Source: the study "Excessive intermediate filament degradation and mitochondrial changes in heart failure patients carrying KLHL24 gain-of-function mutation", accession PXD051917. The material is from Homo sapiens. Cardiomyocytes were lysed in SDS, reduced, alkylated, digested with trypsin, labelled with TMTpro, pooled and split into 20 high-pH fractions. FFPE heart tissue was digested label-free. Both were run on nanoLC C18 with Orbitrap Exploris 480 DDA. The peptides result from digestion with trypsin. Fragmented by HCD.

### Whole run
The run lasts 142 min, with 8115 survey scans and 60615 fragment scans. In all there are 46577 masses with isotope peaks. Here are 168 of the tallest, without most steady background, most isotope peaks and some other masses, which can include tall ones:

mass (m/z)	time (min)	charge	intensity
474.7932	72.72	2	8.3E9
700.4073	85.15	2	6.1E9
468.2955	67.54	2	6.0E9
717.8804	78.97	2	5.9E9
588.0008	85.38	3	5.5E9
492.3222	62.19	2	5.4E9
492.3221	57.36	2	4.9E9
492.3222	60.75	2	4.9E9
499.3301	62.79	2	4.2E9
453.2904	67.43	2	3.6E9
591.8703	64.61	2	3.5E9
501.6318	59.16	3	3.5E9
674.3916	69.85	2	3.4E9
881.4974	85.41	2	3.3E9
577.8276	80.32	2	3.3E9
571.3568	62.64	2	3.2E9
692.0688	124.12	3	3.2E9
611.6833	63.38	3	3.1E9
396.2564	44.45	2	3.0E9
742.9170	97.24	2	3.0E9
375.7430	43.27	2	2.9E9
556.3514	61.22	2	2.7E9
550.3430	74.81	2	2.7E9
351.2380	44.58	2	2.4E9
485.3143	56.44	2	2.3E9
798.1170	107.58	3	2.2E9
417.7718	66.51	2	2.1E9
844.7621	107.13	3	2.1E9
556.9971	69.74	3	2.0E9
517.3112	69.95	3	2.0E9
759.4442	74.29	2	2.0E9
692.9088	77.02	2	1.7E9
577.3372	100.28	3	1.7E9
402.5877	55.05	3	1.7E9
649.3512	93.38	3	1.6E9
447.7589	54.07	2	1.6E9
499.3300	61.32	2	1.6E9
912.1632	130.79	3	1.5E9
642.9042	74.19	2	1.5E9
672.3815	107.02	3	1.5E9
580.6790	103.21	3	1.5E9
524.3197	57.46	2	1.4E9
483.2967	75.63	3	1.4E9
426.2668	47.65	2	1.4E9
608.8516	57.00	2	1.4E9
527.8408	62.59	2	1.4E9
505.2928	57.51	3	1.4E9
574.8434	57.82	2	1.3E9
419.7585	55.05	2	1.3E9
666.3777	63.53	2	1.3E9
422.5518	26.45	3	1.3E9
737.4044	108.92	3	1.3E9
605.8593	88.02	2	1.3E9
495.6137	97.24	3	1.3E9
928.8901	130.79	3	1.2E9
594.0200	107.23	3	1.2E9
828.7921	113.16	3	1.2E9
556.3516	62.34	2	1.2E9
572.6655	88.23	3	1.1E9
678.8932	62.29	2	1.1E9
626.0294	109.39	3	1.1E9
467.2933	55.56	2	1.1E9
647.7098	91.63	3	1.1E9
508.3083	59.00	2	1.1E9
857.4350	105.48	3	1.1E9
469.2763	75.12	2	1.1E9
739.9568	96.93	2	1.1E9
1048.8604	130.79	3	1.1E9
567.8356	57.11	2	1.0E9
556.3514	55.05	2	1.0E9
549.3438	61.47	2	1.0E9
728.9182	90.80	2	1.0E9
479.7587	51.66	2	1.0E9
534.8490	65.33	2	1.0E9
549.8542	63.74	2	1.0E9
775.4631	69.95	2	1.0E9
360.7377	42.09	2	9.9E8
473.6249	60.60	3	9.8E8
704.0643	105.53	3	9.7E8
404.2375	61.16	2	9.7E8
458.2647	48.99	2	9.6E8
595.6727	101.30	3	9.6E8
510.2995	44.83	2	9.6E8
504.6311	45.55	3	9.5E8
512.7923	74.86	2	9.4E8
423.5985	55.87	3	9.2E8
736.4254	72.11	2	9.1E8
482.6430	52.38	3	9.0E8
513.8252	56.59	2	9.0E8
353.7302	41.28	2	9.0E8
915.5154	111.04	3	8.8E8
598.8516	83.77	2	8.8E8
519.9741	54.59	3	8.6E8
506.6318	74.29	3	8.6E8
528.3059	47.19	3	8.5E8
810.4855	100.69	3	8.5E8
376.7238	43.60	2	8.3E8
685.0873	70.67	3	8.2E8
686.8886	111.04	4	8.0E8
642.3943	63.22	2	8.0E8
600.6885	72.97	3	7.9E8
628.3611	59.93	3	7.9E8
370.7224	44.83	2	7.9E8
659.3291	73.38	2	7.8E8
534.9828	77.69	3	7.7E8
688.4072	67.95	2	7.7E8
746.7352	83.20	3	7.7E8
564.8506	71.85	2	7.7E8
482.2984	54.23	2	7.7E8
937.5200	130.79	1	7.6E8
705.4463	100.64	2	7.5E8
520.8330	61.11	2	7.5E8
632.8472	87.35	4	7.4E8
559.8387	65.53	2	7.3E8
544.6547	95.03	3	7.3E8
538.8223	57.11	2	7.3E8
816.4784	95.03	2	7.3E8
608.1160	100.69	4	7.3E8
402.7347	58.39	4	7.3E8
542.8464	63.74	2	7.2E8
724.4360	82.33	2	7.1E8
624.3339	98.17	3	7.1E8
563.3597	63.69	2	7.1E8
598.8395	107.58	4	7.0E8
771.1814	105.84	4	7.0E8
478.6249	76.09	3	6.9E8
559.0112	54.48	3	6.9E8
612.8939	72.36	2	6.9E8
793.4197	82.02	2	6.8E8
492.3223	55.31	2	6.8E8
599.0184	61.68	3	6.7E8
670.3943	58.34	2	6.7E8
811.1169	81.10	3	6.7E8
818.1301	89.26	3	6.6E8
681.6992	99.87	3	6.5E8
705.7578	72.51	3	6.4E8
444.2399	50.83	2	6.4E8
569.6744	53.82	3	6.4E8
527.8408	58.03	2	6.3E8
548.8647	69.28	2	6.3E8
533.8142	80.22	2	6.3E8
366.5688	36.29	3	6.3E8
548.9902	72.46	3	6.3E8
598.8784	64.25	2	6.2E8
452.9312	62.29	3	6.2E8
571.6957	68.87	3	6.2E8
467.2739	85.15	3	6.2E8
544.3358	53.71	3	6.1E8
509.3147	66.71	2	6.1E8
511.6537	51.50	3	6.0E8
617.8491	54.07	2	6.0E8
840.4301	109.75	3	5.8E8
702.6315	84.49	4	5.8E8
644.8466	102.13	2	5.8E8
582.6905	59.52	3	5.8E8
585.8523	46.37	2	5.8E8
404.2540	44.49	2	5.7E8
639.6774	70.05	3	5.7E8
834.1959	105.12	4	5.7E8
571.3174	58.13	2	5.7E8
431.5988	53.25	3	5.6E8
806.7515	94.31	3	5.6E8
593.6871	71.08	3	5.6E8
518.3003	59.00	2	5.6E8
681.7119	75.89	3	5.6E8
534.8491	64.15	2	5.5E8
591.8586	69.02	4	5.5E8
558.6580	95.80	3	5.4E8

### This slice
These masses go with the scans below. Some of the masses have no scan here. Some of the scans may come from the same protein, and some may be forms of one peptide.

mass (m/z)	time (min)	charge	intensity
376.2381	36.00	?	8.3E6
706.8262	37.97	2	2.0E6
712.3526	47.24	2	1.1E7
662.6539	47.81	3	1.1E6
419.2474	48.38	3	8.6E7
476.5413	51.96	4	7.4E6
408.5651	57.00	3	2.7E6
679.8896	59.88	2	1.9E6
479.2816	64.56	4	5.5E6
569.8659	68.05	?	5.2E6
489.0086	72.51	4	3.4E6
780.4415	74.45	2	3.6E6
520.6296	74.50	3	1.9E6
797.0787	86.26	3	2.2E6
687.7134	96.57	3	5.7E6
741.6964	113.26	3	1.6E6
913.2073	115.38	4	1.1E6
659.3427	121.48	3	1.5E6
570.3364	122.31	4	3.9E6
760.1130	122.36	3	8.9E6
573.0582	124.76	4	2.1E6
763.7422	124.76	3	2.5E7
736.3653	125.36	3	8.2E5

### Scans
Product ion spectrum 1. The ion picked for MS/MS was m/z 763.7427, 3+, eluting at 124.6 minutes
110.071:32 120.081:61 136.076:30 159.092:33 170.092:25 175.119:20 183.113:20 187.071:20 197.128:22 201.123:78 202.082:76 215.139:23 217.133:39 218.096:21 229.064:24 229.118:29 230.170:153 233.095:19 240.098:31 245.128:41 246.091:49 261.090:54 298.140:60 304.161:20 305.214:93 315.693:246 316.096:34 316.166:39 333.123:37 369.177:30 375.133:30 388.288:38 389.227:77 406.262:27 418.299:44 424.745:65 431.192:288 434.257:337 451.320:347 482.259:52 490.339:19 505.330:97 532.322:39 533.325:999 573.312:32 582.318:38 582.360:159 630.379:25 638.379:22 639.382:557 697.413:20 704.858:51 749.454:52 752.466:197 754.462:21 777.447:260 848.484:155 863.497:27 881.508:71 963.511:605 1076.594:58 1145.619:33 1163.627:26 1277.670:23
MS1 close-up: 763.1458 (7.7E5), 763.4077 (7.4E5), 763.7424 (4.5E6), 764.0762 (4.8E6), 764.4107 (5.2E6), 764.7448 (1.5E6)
Fragment matches: 451.320 -> y1 +K(tmtpro), 582.360 -> y2 +M, 639.382 -> y3 +G, 752.466 -> y4 +I, 881.508 -> y5 +E, 434.257 -> b1 +(tmtpro)-E, 533.325 -> b2 +V, 630.379 -> b3 +P, 777.447 -> b4 +F, 848.484 -> b5 +A, 963.511 -> b6 +D, 1076.594 -> b7 +L, 1163.627 -> b8 +S, 1277.670 -> b9 +N, 863.497 -> y5-H2O, 1145.619 -> b8-H2O, 406.262 -> a1, 505.330 -> a2, 749.454 -> a4, 183.113 -> int. LS-H2O, 187.071 -> int. AD, 197.128 -> int. VP, 201.123 -> int. LS, 202.082 -> int. SN, 217.133 -> int. PF-CO, 218.096 -> int. NM-CO, 229.118 -> int. DL, 233.095 -> int. ME-CO, 245.128 -> int. PF, 246.091 -> int. NM, 261.090 -> int. ME, 316.166 -> int. PFA, 333.123 -> int. SNM, 375.133 -> int. NME, 431.192 -> int. PFAD, 120.081 -> imm(F), 305.214 -> tag ion
Hits:
1. (tmtpro)-EVPFADLSNMEIGMK(tmtpro) | 99%
From: Scaffold protein ILK (ILK, Q13418)

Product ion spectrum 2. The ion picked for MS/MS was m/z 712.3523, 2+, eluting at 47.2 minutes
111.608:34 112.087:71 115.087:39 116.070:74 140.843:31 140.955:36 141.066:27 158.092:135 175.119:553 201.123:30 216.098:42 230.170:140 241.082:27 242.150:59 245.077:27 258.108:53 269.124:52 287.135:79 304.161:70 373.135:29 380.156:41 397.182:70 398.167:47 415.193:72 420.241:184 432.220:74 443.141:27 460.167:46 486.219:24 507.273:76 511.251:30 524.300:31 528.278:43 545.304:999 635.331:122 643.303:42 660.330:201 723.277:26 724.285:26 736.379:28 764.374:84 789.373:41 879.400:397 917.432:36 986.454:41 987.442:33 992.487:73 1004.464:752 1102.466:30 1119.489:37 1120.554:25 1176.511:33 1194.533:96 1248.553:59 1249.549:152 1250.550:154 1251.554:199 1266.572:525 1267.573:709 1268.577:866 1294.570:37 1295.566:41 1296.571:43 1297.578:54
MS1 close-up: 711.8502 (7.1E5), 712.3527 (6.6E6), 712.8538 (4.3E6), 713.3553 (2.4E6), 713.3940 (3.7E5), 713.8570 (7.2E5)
Fragment matches: 175.119 -> y1 +R, 304.161 -> y2 +E, 432.220 -> y3 +Q, 545.304 -> y4 +L, 660.330 -> y5 +D, 789.373 -> y6 +E, 917.432 -> y7 +Q, 1004.464 -> y8 +S, 420.241 -> b1 +(tmtpro)-D, 507.273 -> b2 +S, 635.331 -> b3 +Q, 764.374 -> b4 +E, 879.400 -> b5 +D, 992.487 -> b6 +L, 1120.554 -> b7 +Q, 158.092 -> y1-NH3, 287.135 -> y2-NH3, 415.193 -> y3-NH3, 528.278 -> y4-NH3, 643.303 -> y5-NH3, 986.454 -> y8-H2O, 987.442 -> y8-NH3, 736.379 -> a4, 216.098 -> int. SQ, 242.150 -> int. LQ, 245.077 -> int. ED, 258.108 -> int. QE, 373.135 -> int. QED, 460.167 -> int. SQED, 486.219 -> int. QEDL, 112.087 -> imm(R-NH3)
Hits:
1. (tmtpro)-DSQEDLQER | 99%
From: Transcription elongation factor A protein-like 3 (TCEAL3, Q969E4) (or a close relative)

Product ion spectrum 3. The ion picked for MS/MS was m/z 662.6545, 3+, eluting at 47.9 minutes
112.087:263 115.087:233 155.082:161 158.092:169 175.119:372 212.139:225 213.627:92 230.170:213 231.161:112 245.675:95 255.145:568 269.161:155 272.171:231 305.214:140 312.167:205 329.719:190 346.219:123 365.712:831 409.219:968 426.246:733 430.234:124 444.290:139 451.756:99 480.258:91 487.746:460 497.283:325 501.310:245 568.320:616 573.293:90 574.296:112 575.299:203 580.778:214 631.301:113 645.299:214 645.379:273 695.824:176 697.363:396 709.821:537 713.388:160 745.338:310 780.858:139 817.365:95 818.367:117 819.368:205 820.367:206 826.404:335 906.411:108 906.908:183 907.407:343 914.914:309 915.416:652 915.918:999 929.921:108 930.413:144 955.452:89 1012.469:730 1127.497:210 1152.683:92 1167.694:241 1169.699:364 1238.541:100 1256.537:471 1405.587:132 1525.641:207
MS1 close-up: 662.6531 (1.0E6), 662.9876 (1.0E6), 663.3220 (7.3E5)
Fragment matches: 175.119 -> y1 +R, 272.171 -> y2 +P, 426.246 -> y4 +PG, 213.627 -> y4++, 497.283 -> y5 +A, 568.320 -> y6 +A, 697.363 -> y7 +E, 826.404 -> y8 +E, 955.452 -> y9 +E, 1012.469 -> y10 +G, 1127.497 -> y11 +D, 1256.537 -> y12 +E, 1525.641 -> y15 +GPD, 231.161 -> b1++ +(tmtpro)-R, 365.712 -> b4++ +GPD, 430.234 -> b5++ +E, 487.746 -> b6++ +D, 580.778 -> b8++ +GE, 645.299 -> b9++ +E, 709.821 -> b10++ +E, 745.338 -> b11++ +A, 780.858 -> b12++ +A, 158.092 -> y1-NH3, 255.145 -> y2-NH3, 312.167 -> y3-NH3, 409.219 -> y4-NH3, 480.258 -> y5-NH3, 501.310 -> b2-NH3, 713.388 -> b4-NH3, 155.082 -> int. GP, 112.087 -> imm(R-NH3), 305.214 -> tag ion
Hits:
1. (tmtpro)-RGPDEDGEEEAAPGPR | 99%
From: Protein tweety homolog 3 (TTYH3, Q9C0H2)

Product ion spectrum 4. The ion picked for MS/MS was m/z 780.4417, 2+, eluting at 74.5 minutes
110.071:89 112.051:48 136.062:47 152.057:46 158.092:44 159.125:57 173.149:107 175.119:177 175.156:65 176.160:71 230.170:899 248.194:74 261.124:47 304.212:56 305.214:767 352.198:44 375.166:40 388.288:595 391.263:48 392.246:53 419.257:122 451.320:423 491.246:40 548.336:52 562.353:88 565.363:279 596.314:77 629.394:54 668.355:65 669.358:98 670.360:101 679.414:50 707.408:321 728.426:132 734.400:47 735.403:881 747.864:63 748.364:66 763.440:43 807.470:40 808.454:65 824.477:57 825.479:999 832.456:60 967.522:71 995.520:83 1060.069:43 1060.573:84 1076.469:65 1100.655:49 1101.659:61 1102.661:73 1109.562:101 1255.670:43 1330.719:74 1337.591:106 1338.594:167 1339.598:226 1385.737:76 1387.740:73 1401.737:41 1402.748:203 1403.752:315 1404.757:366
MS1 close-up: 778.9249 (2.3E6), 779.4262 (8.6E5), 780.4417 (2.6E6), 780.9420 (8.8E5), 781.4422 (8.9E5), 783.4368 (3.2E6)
Fragment matches: 451.320 -> y1 +K(tmtpro), 565.363 -> y2 +N, 728.426 -> y3 +Y, 825.479 -> y4 +P, 629.394 -> y5++ +K(tmtpro), 735.403 -> b3 +(ac)-MEK(tmtpro), 832.456 -> b4 +P, 995.520 -> b5 +Y, 1109.562 -> b6 +N, 548.336 -> y2-NH3, 807.470 -> y4-H2O, 808.454 -> y4-NH3, 707.408 -> a3, 967.522 -> a5, 375.166 -> int. PYN, 305.214 -> tag ion
Hits:
1. (ac)-MEK(tmtpro)PYNK(tmtpro) | 99%
From: Transcription elongation factor A protein-like 3 (TCEAL3, Q969E4) (or a close relative)

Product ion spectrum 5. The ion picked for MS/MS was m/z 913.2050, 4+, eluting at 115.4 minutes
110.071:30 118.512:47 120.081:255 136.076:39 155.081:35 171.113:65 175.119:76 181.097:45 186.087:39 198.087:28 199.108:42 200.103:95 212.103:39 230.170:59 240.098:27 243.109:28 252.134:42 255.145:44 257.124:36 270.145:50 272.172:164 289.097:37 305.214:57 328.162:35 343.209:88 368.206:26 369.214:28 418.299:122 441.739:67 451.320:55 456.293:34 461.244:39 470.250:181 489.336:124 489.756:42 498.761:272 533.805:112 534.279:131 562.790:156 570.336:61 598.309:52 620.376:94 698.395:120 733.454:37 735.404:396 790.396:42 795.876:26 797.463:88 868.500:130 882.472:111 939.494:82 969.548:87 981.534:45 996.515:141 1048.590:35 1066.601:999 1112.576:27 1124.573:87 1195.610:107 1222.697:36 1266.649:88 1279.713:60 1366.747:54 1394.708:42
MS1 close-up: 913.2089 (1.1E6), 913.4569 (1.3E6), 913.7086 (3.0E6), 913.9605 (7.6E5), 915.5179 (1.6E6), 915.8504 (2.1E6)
Fragment matches: 175.119 -> y1 +R, 272.172 -> y2 +P, 343.209 -> y3 +A, 456.293 -> y4 +L, 570.336 -> y5 +N, 698.395 -> y6 +Q, 797.463 -> y7 +V, 868.500 -> y8 +A, 969.548 -> y9 +T, 1066.601 -> y10 +P, 533.805 -> y10++, 1222.697 -> y12 +GV, 1279.713 -> y13 +G, 1366.747 -> y14 +S, 418.299 -> b1 +(tmtpro)-L, 489.336 -> b2 +A, 620.376 -> b3 +M, 735.404 -> b4 +D, 882.472 -> b5 +F, 939.494 -> b6 +G, 996.515 -> b7 +G, 1124.573 -> b9 +AG, 1195.610 -> b10 +A, 1266.649 -> b11 +A, 1394.708 -> b12 +Q, 255.145 -> y2-NH3, 1048.590 -> y10-H2O, 171.113 -> int. GL, 181.097 -> int. PT-H2O, 186.087 -> int. QG, 199.108 -> int. PT, 200.103 -> int. AQ, 243.109 -> int. QN, 252.134 -> int. PTA-H2O, 257.124 -> int. QQ, 270.145 -> int. PTA, 289.097 -> int. C(cam)Q, 328.162 -> int. AQQ, 369.214 -> int. VPTA, 120.081 -> imm(F), 305.214 -> tag ion
Hits:
1. (tmtpro)-LAMDFGGAGAAQQGLTDSC(cam)QSGGVPTAVQNLAPR | 99%
From: Isoform 3 of Polyadenylate-binding protein 4 (PABPC4, Q13310-3) (or a close relative)

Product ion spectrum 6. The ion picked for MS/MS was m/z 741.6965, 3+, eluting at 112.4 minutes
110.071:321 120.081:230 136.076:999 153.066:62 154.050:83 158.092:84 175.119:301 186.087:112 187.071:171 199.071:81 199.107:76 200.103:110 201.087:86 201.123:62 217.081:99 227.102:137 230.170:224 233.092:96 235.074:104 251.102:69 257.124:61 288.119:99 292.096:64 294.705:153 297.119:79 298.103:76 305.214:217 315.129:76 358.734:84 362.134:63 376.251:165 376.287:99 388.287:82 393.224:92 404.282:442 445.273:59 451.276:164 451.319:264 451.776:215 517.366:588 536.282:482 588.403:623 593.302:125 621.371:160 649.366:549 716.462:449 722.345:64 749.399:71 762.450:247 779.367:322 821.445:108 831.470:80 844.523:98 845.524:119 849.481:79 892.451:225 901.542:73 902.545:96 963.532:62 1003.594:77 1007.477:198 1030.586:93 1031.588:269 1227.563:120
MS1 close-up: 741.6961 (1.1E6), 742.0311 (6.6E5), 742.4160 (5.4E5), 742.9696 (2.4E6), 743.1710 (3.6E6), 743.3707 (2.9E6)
Fragment matches: 175.119 -> y1 +R, 393.224 -> y3 +FA, 593.302 -> y5 +AE, 722.345 -> y6 +E, 779.367 -> y7 +G, 892.451 -> y8 +L, 1007.477 -> y9 +D, 1227.563 -> y11 +GY, 376.251 -> b1 +(tmtpro)-A, 536.282 -> b2 +C(cam), 649.366 -> b3 +L, 762.450 -> b4 +I, 849.481 -> b5 +S, 158.092 -> y1-NH3, 831.470 -> b5-H2O, 621.371 -> a3, 292.096 -> int. SM(ox)G, 120.081 -> imm(F), 136.076 -> imm(Y), 305.214 -> tag ion
Hits:
1. (tmtpro)-AC(cam)LISM(ox)GYDLGEAEFAR | 99%
From: Alpha-actinin-2 (ACTN2, P35609)

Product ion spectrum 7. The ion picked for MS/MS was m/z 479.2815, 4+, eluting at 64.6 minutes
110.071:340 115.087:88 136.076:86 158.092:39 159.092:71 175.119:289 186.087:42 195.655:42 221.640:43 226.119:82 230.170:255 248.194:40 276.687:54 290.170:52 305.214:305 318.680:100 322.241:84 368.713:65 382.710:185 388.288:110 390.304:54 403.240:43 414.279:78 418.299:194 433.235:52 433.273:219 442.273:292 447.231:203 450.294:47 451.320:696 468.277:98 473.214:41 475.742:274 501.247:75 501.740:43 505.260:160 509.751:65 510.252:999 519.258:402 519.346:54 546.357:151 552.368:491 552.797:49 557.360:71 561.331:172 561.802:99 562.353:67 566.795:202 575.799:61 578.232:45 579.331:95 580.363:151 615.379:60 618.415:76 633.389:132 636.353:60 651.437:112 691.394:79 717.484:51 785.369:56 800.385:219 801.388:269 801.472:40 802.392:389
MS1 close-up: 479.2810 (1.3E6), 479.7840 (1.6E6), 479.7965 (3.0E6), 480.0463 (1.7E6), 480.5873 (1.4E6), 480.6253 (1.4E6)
Fragment matches: 451.320 -> y1 +K(tmtpro), 552.368 -> y2 +T, 276.687 -> y2++, 651.437 -> y3 +V, 442.273 -> b1 +(tmtpro)-H, 221.640 -> b1++, 579.331 -> b2 +H, 290.170 -> b2++, 636.353 -> b3 +G, 318.680 -> b3++, 382.710 -> b4++ +Q, 447.231 -> b5++ +E, 475.742 -> b6++ +G, 519.258 -> b7++ +S, 575.799 -> b8++ +I, 510.252 -> b7-H2O++, 566.795 -> b8-H2O++, 414.279 -> a1, 158.092 -> int. GQ-CO, 186.087 -> int. GQ, 110.071 -> imm(H), 305.214 -> tag ion
Hits:
1. (tmtpro)-HHGQEGSILVTK(tmtpro) | 99%
From: Mannose-1-phosphate guanylyltransferase catalytic subunit beta (GMPPB, Q9Y5P6)

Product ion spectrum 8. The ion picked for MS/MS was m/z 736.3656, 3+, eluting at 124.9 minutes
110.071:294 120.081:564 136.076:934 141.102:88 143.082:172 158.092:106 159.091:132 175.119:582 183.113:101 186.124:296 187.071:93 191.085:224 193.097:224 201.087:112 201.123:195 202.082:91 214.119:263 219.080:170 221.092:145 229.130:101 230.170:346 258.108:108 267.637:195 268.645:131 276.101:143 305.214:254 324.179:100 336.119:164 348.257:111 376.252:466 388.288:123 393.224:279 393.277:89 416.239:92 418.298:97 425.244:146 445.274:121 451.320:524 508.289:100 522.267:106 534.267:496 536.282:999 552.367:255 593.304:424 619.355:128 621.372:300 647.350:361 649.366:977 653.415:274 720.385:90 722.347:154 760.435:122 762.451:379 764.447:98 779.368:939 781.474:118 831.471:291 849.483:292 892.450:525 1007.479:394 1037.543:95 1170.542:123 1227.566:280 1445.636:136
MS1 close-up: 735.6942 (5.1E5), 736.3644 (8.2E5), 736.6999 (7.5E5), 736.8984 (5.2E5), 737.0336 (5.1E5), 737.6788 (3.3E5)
Compared with scan 6, the neutral mass is about 15.99 Da lighter. Recurring here: scan 6's y1, y3, y5, y6, y7, y8, y9 and y11.
Fragment matches: 175.119 -> y1 +R, 393.224 -> y3 +FA, 522.267 -> y4 +E, 593.304 -> y5 +A, 722.347 -> y6 +E, 779.368 -> y7 +G, 892.450 -> y8 +L, 1007.479 -> y9 +D, 1170.542 -> y10 +Y, 1227.566 -> y11 +G, 1445.636 -> y13 +SM, 376.252 -> b1 +(tmtpro)-A, 536.282 -> b2 +C(cam), 649.366 -> b3 +L, 762.451 -> b4 +I, 849.483 -> b5 +S, 1037.543 -> b7 +MG, 158.092 -> y1-NH3, 229.130 -> y2-NH3, 831.471 -> b5-H2O, 348.257 -> a1, 508.289 -> a2, 621.372 -> a3, 183.113 -> int. IS-H2O, 187.071 -> int. GE, 191.085 -> int. SM-CO, 193.097 -> int. GY-CO, 201.087 -> int. EA, 201.123 -> int. IS, 219.080 -> int. SM, 221.092 -> int. GY, 258.108 -> int. GEA, 276.101 -> int. SMG, 336.119 -> int. GYD, 120.081 -> imm(F), 136.076 -> imm(Y), 305.214 -> tag ion
Hits:
1. (tmtpro)-AC(cam)LISMGYDLGEAEFAR | 99%
From: Alpha-actinin-2 (ACTN2, P35609)

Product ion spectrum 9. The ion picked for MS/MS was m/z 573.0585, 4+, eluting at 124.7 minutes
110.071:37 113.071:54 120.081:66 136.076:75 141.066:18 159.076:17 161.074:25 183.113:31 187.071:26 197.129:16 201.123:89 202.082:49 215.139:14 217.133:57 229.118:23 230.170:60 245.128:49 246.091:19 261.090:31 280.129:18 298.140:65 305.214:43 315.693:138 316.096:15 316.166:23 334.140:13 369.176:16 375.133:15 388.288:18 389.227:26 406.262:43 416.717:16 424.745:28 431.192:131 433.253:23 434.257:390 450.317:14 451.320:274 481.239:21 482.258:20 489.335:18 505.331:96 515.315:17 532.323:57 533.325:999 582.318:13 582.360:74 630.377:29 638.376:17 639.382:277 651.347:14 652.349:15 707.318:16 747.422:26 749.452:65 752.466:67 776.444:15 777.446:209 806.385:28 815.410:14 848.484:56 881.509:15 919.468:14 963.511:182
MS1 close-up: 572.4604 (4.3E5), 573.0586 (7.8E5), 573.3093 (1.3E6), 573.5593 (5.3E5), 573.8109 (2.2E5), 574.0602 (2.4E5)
Same neutral mass as scan 1, at another charge and at about the same time. Recurring here: that scan's b4, b5, b6, y1, y2, y3, y4 and y5.
Fragment matches: 451.320 -> y1 +K(tmtpro), 582.360 -> y2 +M, 639.382 -> y3 +G, 752.466 -> y4 +I, 881.509 -> y5 +E, 434.257 -> b1 +(tmtpro)-E, 533.325 -> b2 +V, 630.377 -> b3 +P, 777.446 -> b4 +F, 848.484 -> b5 +A, 963.511 -> b6 +D, 515.315 -> b2-H2O, 406.262 -> a1, 505.331 -> a2, 749.452 -> a4, 159.076 -> int. AD-CO, 183.113 -> int. LS-H2O, 187.071 -> int. AD, 197.129 -> int. VP, 201.123 -> int. LS, 202.082 -> int. SN, 217.133 -> int. PF-CO, 229.118 -> int. DL, 245.128 -> int. PF, 246.091 -> int. NM, 261.090 -> int. ME, 316.166 -> int. PFA, 334.140 -> int. FAD, 375.133 -> int. NME, 431.192 -> int. PFAD, 120.081 -> imm(F), 305.214 -> tag ion
Hits:
1. (tmtpro)-EVPFADLSNMEIGMK(tmtpro) | 99%
From: Scaffold protein ILK (ILK, Q13418)

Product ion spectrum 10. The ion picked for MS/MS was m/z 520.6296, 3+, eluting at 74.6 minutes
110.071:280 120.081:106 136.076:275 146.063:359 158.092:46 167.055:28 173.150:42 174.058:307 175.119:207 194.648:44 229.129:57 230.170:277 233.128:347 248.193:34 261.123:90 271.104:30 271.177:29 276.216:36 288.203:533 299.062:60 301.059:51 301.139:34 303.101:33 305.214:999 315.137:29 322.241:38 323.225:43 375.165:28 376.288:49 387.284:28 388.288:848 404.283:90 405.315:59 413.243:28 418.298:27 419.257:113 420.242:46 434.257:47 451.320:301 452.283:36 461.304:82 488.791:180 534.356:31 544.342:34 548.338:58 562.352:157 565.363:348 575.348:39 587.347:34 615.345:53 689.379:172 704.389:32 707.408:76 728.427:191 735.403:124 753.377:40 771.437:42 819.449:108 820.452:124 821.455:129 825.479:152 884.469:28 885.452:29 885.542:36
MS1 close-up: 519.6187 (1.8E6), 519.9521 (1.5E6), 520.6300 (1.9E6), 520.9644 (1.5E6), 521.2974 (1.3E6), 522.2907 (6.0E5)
Same neutral mass as scan 4, in a different charge state and at about the same time. The peaks in common include scan 4's b3, y1, y2, y3 and y4.
Fragment matches: 451.320 -> y1 +K(tmtpro), 565.363 -> y2 +N, 728.427 -> y3 +Y, 825.479 -> y4 +P, 413.243 -> y4++, 174.058 -> b1 +(ac)-M, 303.101 -> b2 +E, 735.403 -> b3 +K(tmtpro), 548.338 -> y2-NH3, 146.063 -> a1, 707.408 -> a3, 375.165 -> int. PYN, 136.076 -> imm(Y), 305.214 -> tag ion
Hits:
1. (ac)-MEK(tmtpro)PYNK(tmtpro) | 99%
From: Transcription elongation factor A protein-like 3 (TCEAL3, Q969E4) (or a close relative)

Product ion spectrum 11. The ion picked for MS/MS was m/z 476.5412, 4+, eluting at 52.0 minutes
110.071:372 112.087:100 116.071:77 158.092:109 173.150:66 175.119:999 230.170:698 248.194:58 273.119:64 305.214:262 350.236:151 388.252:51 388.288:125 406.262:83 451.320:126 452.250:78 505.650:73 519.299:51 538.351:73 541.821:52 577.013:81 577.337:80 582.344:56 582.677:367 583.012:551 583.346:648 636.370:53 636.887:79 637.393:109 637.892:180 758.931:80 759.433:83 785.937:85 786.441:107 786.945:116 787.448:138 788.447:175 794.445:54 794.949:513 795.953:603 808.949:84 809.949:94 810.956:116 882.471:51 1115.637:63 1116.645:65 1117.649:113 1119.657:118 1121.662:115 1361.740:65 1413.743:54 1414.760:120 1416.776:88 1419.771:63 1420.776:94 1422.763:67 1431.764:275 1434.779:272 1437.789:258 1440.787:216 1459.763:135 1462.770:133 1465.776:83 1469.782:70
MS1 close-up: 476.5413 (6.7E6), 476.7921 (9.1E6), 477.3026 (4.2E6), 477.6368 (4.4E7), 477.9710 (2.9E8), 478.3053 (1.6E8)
Fragment matches: 175.119 -> y1 +R, 519.299 -> y6++, 541.821 -> b4++, 505.650 -> b5+++ +K(tmtpro), 577.013 -> b7+++ +VD, 158.092 -> y1-NH3, 273.119 -> y2-NH3, 112.087 -> imm(R-NH3), 305.214 -> tag ion
Hits:
1. (tmtpro)-K(tmtpro)ESEK(tmtpro)VDR | 90%
From: Optineurin (OPTN, Q96CV9)

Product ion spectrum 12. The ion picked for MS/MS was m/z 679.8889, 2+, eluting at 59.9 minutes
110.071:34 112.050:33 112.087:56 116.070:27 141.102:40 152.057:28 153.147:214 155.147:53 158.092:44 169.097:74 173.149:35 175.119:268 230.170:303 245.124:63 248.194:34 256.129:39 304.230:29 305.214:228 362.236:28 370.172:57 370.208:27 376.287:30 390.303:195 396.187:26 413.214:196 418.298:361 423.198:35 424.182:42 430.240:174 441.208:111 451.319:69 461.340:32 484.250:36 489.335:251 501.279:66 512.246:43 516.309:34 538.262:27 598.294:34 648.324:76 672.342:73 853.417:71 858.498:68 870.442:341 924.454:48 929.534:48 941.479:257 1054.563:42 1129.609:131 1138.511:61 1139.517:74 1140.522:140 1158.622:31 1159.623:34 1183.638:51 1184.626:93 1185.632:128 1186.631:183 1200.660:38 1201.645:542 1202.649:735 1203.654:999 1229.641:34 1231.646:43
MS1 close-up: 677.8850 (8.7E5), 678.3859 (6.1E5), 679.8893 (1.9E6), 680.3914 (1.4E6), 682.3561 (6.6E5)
Fragment matches: 175.119 -> y1 +R, 430.240 -> y4 +PAS, 501.279 -> y5 +A, 672.342 -> y7 +GN, 870.442 -> y9 +PT, 941.479 -> y10 +A, 418.298 -> b1 +(tmtpro)-L, 489.335 -> b2 +A, 858.498 -> b6, 929.534 -> b7 +A, 158.092 -> y1-NH3, 245.124 -> y2-NH3, 413.214 -> y4-NH3, 484.250 -> y5-NH3, 598.294 -> y6-NH3, 853.417 -> y9-NH3, 924.454 -> y10-NH3, 390.303 -> a1, 461.340 -> a2, 256.129 -> int. PTG, 370.172 -> int. PTGN, 441.208 -> int. PTGNA, 538.262 -> int. PTGNAP, 112.087 -> imm(R-NH3), 305.214 -> tag ion
Hits:
1. (tmtpro)-LAPTGNAPASR | 99%
From: Isoform 3 of Polyadenylate-binding protein 4 (PABPC4, Q13310-3) (or a close relative)

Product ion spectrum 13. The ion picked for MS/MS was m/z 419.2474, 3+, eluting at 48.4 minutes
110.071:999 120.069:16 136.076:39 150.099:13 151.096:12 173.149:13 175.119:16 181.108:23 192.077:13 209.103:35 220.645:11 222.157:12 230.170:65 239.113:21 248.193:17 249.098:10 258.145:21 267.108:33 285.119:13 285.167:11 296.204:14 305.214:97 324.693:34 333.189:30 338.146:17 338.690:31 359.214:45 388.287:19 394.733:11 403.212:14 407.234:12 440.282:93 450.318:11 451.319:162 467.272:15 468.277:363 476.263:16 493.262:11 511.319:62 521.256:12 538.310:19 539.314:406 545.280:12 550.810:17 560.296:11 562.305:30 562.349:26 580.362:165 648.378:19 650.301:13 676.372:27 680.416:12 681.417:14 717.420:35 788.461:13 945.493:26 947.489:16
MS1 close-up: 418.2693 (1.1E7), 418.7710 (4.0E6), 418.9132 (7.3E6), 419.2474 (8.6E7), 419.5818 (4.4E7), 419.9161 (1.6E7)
Fragment matches: -
Hits: not identified

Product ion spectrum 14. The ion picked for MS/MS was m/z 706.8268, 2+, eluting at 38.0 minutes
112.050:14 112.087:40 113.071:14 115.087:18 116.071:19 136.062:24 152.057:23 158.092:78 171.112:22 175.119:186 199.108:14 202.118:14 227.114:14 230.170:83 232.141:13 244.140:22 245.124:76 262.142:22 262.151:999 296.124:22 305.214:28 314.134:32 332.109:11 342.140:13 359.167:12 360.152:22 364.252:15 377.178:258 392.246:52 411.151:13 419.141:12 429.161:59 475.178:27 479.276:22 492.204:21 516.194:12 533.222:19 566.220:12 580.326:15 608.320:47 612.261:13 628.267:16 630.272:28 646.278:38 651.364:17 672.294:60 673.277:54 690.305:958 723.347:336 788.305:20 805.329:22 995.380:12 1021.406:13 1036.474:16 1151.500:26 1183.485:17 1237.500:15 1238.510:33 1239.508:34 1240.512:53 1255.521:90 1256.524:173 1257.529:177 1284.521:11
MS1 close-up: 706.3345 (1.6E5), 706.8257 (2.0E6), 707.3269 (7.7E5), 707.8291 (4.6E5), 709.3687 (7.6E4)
Fragment matches: 175.119 -> y1 +R, 262.151 -> y2 +S, 377.178 -> y3 +D, 492.204 -> y4 +D, 690.305 -> y6 +PT, 805.329 -> y7 +D, 1021.406 -> y9 +SE, 392.246 -> b1 +(tmtpro)-S, 479.276 -> b2 +S, 608.320 -> b3 +E, 723.347 -> b4 +D, 1036.474 -> b7 +PTD, 1151.500 -> b8 +D, 158.092 -> y1-NH3, 244.140 -> y2-H2O, 245.124 -> y2-NH3, 359.167 -> y3-H2O, 360.152 -> y3-NH3, 475.178 -> y4-NH3, 672.294 -> y6-H2O, 673.277 -> y6-NH3, 788.305 -> y7-NH3, 364.252 -> a1, 580.326 -> a3, 171.112 -> int. PT-CO, 199.108 -> int. PT, 296.124 -> int. DPT-H2O, 314.134 -> int. DPT, 332.109 -> int. SED, 419.141 -> int. TDDS, 429.161 -> int. SEDP, 516.194 -> int. PTDDS, 112.087 -> imm(R-NH3), 305.214 -> tag ion
Hits:
1. (tmtpro)-SSEDPTDDSR | 99%
From: Optineurin (OPTN, Q96CV9)

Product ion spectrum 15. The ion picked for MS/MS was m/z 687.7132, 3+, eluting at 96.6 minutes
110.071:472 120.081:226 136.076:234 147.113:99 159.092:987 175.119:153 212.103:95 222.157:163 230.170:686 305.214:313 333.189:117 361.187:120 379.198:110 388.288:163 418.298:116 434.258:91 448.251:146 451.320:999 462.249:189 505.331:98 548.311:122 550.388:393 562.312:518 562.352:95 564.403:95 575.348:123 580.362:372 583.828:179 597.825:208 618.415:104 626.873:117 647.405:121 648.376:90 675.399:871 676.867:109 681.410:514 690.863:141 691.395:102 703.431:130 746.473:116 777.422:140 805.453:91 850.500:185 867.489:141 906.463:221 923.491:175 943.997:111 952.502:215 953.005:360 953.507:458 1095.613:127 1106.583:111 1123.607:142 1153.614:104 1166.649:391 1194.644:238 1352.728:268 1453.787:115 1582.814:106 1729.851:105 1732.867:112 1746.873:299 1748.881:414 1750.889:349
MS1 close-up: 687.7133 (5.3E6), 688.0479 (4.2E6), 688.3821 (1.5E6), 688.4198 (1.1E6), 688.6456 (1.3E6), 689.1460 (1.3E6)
Fragment matches: 451.320 -> y1 +K(tmtpro), 580.362 -> y2 +E, 681.410 -> y3 +T, 867.489 -> y4 +W, 923.491 -> b5, 462.249 -> b5++, 1123.607 -> b7 +LS, 562.312 -> b7++, 1194.644 -> b8 +A, 597.825 -> b8++, 690.863 -> b9++ +W, 562.352 -> y2-H2O, 648.376 -> b3-NH3, 777.422 -> b4-NH3, 906.463 -> b5-NH3, 1106.583 -> b7-NH3, 1095.613 -> a7, 1166.649 -> a8, 120.081 -> imm(F), 159.092 -> imm(W), 305.214 -> tag ion
Hits:
1. (tmtpro)-GRFEELSAWTEK(tmtpro) | 99%
From: Optineurin (OPTN, Q96CV9)

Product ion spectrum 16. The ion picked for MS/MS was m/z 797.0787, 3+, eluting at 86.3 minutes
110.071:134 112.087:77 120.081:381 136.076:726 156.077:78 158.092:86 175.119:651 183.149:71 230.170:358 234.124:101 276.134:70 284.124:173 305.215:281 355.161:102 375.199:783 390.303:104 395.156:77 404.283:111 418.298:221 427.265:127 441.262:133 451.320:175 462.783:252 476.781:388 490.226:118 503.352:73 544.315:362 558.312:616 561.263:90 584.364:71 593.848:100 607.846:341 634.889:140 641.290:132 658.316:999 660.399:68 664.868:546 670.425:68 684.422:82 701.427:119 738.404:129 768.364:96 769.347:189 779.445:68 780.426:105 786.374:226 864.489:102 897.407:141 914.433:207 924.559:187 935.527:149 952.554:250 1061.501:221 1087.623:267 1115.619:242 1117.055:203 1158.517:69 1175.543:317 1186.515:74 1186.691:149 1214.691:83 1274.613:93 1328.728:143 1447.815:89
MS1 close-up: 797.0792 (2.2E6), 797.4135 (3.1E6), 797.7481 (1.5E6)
Fragment matches: 175.119 -> y1 +R, 375.199 -> y3 +AE, 490.226 -> y4 +D, 561.263 -> y5 +A, 658.316 -> y6 +P, 786.374 -> y7 +Q, 914.433 -> y8 +Q, 1061.501 -> y9 +F, 1175.543 -> y10 +N, 1274.613 -> y11 +V, 441.262 -> b5++, 952.554 -> b6 +A, 476.781 -> b6++, 1115.619 -> b7 +Y, 558.312 -> b7++, 1214.691 -> b8 +V, 607.846 -> b8++, 1328.728 -> b9 +N, 664.868 -> b9++, 738.404 -> b10++ +F, 158.092 -> y1-NH3, 641.290 -> y6-NH3, 768.364 -> y7-H2O, 769.347 -> y7-NH3, 897.407 -> y8-NH3, 1158.517 -> y10-NH3, 701.427 -> b4-NH3, 864.489 -> b5-NH3, 935.527 -> b6-NH3, 924.559 -> a6, 1087.623 -> a7, 1186.691 -> a8, 276.134 -> int. FQ, 284.124 -> int. PAD, 355.161 -> int. PADA, 112.087 -> imm(R-NH3), 120.081 -> imm(F), 136.076 -> imm(Y), 305.215 -> tag ion
Hits:
1. (tmtpro)-RSLGYAYVNFQQPADAER | 99%
From: Isoform 3 of Polyadenylate-binding protein 4 (PABPC4, Q13310-3) (or a close relative)

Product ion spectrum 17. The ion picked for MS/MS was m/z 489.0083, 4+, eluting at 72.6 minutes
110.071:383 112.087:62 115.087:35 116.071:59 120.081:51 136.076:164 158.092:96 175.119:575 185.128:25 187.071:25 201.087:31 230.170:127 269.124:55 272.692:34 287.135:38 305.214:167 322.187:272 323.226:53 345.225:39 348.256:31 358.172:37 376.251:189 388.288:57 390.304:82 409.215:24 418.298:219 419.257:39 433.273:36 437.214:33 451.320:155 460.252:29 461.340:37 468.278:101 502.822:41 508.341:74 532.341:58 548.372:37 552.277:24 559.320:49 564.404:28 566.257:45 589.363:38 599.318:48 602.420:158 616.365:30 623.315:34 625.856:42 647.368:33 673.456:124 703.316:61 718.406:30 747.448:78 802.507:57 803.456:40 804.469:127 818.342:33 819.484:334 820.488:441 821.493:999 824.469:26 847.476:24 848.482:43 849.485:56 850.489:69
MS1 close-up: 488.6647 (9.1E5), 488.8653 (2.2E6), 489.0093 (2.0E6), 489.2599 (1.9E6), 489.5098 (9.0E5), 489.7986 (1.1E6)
Fragment matches: 175.119 -> y1 +R, 322.187 -> y2 +F, 437.214 -> y3 +D, 566.257 -> y4 +E, 703.316 -> y5 +H, 818.342 -> y6 +D, 502.822 -> b4++, 625.856 -> b6++ +MD, 158.092 -> y1-NH3, 110.071 -> imm(H), 112.087 -> imm(R-NH3), 120.081 -> imm(F), 305.214 -> tag ion
Hits:
1. (tmtpro)-K(tmtpro)N(-nh3)GLMDHEDFR | 70%
From: Alpha-actinin-2 (ACTN2, P35609), if the peptide is right

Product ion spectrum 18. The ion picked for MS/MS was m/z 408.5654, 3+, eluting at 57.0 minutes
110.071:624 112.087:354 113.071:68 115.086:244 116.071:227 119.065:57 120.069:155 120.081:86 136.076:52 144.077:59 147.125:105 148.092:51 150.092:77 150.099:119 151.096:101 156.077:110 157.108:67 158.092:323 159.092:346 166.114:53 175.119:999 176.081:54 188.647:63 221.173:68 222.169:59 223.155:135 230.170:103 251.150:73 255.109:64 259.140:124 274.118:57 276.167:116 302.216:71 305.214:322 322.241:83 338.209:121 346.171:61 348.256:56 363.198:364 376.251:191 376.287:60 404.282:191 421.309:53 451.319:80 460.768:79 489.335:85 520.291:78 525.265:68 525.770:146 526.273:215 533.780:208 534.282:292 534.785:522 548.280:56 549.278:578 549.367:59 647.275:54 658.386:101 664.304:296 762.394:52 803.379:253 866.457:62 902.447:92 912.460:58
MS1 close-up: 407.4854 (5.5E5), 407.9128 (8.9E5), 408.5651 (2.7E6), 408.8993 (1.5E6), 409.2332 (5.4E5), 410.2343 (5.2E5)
Fragment matches: 175.119 -> y1 +R, 276.167 -> y2 +T, 363.198 -> y3 +S, 549.278 -> y4 +W, 664.304 -> y5 +D, 404.282 -> b1 +(tmtpro)-V, 338.209 -> b3++ +RD, 157.108 -> y1-H2O, 158.092 -> y1-NH3, 259.140 -> y2-NH3, 346.171 -> y3-NH3, 647.275 -> y5-NH3, 803.379 -> y6-NH3, 658.386 -> b3-NH3, 376.287 -> a1, 112.087 -> imm(R-NH3), 159.092 -> imm(W), 305.214 -> tag ion
Hits:
1. (tmtpro)-VRDWSTR | 99%
From: Scaffold protein ILK (ILK, Q13418)

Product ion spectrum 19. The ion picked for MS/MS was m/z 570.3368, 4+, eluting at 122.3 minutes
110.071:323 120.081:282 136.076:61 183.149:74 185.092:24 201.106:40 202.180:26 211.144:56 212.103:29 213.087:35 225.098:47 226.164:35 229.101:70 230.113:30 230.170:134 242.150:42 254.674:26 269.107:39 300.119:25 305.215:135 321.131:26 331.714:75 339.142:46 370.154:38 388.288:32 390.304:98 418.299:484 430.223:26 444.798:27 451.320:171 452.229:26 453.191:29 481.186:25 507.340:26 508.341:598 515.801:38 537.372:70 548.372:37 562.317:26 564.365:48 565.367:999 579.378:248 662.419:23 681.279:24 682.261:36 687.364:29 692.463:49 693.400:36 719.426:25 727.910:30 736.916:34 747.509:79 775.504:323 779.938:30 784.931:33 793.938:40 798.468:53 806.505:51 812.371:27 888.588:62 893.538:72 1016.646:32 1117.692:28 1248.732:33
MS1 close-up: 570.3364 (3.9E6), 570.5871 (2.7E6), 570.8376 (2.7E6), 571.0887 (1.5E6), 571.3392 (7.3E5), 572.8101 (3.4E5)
Fragment matches: 451.320 -> y1 +K(tmtpro), 226.164 -> y1++, 508.341 -> y2 +G, 254.674 -> y2++, 579.378 -> y3 +A, 692.463 -> y4 +L, 806.505 -> y5 +N, 893.538 -> y6 +S, 515.801 -> y7++ +H, 418.299 -> b1 +(tmtpro)-L, 565.367 -> b2 +F, 662.419 -> b3 +P, 775.504 -> b4 +L, 888.588 -> b5 +I, 1016.646 -> b6 +Q, 1117.692 -> b7 +T, 1248.732 -> b8 +M, 693.400 -> b9++ +H, 736.916 -> b10++ +S, 793.938 -> b11++ +N, 687.364 -> y10-NH3++, 727.910 -> b10-H2O++, 784.931 -> b11-H2O++, 390.304 -> a1, 537.372 -> a2, 747.509 -> a4, 183.149 -> int. PL-CO, 211.144 -> int. PL, 212.103 -> int. QT-H2O, 225.098 -> int. HS, 230.113 -> int. QT, 242.150 -> int. IQ, 269.107 -> int. MH, 321.131 -> int. HSN-H2O, 339.142 -> int. HSN, 370.154 -> int. TMH, 452.229 -> int. HSNL, 110.071 -> imm(H), 120.081 -> imm(F), 305.215 -> tag ion
Hits:
1. (tmtpro)-LFPLIQTMHSNLAGK(tmtpro) | 99%
From: Isoform 3 of Polyadenylate-binding protein 4 (PABPC4, Q13310-3) (or a close relative)

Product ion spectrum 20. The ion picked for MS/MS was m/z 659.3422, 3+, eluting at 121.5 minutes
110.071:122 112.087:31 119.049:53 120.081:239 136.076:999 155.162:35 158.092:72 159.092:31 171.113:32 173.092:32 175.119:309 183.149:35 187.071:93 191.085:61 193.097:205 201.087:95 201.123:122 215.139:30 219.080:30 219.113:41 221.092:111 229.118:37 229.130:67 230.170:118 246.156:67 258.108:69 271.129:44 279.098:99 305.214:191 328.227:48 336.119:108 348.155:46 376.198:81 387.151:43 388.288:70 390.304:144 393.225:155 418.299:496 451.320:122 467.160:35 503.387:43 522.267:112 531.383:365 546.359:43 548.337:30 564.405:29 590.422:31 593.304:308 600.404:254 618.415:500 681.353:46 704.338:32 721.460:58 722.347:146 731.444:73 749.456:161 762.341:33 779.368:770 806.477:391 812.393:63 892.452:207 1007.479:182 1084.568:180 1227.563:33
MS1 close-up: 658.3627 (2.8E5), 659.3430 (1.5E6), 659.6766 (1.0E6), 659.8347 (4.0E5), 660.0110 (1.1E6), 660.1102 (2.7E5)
Against scan 8, the neutral mass is about 231.07 Da lighter. Shared peaks include that scan's y3, y4, y5, y6, y7, y8, y9 and y11. Moved by the same mass: scan 8's b3 to 418.299 (b1 here), b4 to 531.383 (b2 here), b5 to 618.415 (b3 here), b7 to 806.477 (b5 here).
Fragment matches: 175.119 -> y1 +R, 246.156 -> y2 +A, 393.225 -> y3 +F, 522.267 -> y4 +E, 593.304 -> y5 +A, 722.347 -> y6 +E, 779.368 -> y7 +G, 892.452 -> y8 +L, 1007.479 -> y9 +D, 1227.563 -> y11 +GY, 418.299 -> b1 +(tmtpro)-L, 531.383 -> b2 +I, 618.415 -> b3 +S, 749.456 -> b4 +M, 806.477 -> b5 +G, 1084.568 -> b7 +YD, 158.092 -> y1-NH3, 229.130 -> y2-NH3, 376.198 -> y3-NH3, 704.338 -> y6-H2O, 762.341 -> y7-NH3, 600.404 -> b3-H2O, 731.444 -> b4-H2O, 390.304 -> a1, 503.387 -> a2, 590.422 -> a3, 721.460 -> a4, 171.113 -> int. LG, 173.092 -> int. EA-CO, 187.071 -> int. GE, 191.085 -> int. SM-CO, 193.097 -> int. GY-CO, 201.087 -> int. EA, 201.123 -> int. IS, 219.080 -> int. SM, 219.113 -> int. FA, 221.092 -> int. GY, 229.118 -> int. DL, 258.108 -> int. GEA, 279.098 -> int. YD, 336.119 -> int. GYD, 348.155 -> int. AEF, 387.151 -> int. GEAE, 467.160 -> int. MGYD, 112.087 -> imm(R-NH3), 120.081 -> imm(F), 136.076 -> imm(Y), 305.214 -> tag ion
Hits:
1. (tmtpro)-LISMGYDLGEAEFAR | 99%
From: Alpha-actinin-2 (ACTN2, P35609)

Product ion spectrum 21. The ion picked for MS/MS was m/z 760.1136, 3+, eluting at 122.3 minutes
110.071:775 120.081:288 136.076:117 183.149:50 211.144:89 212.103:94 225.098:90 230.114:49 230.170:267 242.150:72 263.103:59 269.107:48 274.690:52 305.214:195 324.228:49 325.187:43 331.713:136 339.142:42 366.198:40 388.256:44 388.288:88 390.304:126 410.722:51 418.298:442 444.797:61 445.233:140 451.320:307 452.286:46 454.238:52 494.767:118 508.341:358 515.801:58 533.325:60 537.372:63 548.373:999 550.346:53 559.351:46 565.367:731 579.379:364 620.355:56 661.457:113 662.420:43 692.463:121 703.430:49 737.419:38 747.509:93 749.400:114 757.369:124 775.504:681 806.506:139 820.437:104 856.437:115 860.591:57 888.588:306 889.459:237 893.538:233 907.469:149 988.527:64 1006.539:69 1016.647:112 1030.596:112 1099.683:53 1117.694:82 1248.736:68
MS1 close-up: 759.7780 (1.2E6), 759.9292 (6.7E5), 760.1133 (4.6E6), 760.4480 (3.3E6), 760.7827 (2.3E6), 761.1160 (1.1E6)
Same neutral mass as scan 19, in a different charge state and at about the same time. Recurring here: scan 19's b8, y1, y2, y3, y4, y5, y6 and y7++.
Fragment matches: 451.320 -> y1 +K(tmtpro), 508.341 -> y2 +G, 579.379 -> y3 +A, 692.463 -> y4 +L, 806.506 -> y5 +N, 893.538 -> y6 +S, 1030.596 -> y7 +H, 515.801 -> y7++, 418.298 -> b1 +(tmtpro)-L, 565.367 -> b2 +F, 662.420 -> b3 +P, 775.504 -> b4 +L, 888.588 -> b5 +I, 1016.647 -> b6 +Q, 1117.694 -> b7 +T, 1248.736 -> b8 +M, 1099.683 -> b7-H2O, 390.304 -> a1, 537.372 -> a2, 747.509 -> a4, 860.591 -> a5, 183.149 -> int. PL-CO, 211.144 -> int. PL, 212.103 -> int. QT-H2O, 225.098 -> int. HS, 230.114 -> int. QT, 242.150 -> int. IQ, 269.107 -> int. MH, 324.228 -> int. PLI, 339.142 -> int. HSN, 452.286 -> int. PLIQ, 110.071 -> imm(H), 120.081 -> imm(F), 305.214 -> tag ion
Hits:
1. (tmtpro)-LFPLIQTMHSNLAGK(tmtpro) | 99%
From: Isoform 3 of Polyadenylate-binding protein 4 (PABPC4, Q13310-3) (or a close relative)

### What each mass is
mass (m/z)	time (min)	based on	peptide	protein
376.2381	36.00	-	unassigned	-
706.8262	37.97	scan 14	(tmtpro)-SSEDPTDDSR	OPTN
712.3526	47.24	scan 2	(tmtpro)-DSQEDLQER	TCEAL3 (or a close relative)
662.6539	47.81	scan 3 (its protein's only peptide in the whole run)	(tmtpro)-RGPDEDGEEEAAPGPR	TTYH3 (rests on one peptide)
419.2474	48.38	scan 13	unassigned	-
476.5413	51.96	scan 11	(tmtpro)-K(tmtpro)ESEK(tmtpro)VDR	OPTN
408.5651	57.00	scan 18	(tmtpro)-VRDWSTR	ILK
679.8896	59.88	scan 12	(tmtpro)-LAPTGNAPASR	PABPC4 (or a close relative)
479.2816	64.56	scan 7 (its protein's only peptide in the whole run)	(tmtpro)-HHGQEGSILVTK(tmtpro)	GMPPB (rests on one peptide)
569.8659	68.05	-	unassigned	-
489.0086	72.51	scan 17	(tmtpro)-K(tmtpro)N(-nh3)GLMDHEDFR (uncertain)	ACTN2, if the peptide is right
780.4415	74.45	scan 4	(ac)-MEK(tmtpro)PYNK(tmtpro)	TCEAL3 (or a close relative)
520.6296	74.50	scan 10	(ac)-MEK(tmtpro)PYNK(tmtpro)	TCEAL3 (or a close relative)
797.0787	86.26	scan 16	(tmtpro)-RSLGYAYVNFQQPADAER	PABPC4 (or a close relative)
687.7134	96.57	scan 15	(tmtpro)-GRFEELSAWTEK(tmtpro)	OPTN
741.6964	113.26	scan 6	(tmtpro)-AC(cam)LISM(ox)GYDLGEAEFAR	ACTN2
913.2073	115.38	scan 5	(tmtpro)-LAMDFGGAGAAQQGLTDSC(cam)QSGGVPTAVQNLAPR	PABPC4 (or a close relative)
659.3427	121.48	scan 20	(tmtpro)-LISMGYDLGEAEFAR	ACTN2
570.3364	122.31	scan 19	(tmtpro)-LFPLIQTMHSNLAGK(tmtpro)	PABPC4 (or a close relative)
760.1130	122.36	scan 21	(tmtpro)-LFPLIQTMHSNLAGK(tmtpro)	PABPC4 (or a close relative)
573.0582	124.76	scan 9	(tmtpro)-EVPFADLSNMEIGMK(tmtpro)	ILK
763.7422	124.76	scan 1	(tmtpro)-EVPFADLSNMEIGMK(tmtpro)	ILK
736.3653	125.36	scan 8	(tmtpro)-AC(cam)LISMGYDLGEAEFAR	ACTN2

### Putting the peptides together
- Scans 1, 9 and 18: 2 peptides of Scaffold protein ILK (ILK, Q13418). These scans cover residues 224-230 and 389-403 of its 452 residues.
- Scans 2, 4 and 10: 2 peptides of Transcription elongation factor A protein-like 3 (TCEAL3, Q969E4). These scans cover residues 1-7 and 124-132 of its 200 residues. Each could also come from a close relative.
- Scans 5, 12, 16, 19 and 21: 4 peptides of Isoform 3 of Polyadenylate-binding protein 4 (PABPC4, Q13310-3). These scans cover residues 50-67, 465-475, 492-525 and 591-605 of its 660 residues. Each could also come from a close relative.
- Scans 6, 8 and 20: 2 peptides of Alpha-actinin-2 (ACTN2, P35609). These scans cover residues 780-796 of its 894 residues. Scan 17 may belong here too.
- Scans 11, 14 and 15: 3 peptides of Optineurin (OPTN, Q96CV9). These scans cover residues 67-78, 121-130 and 413-420 of its 577 residues.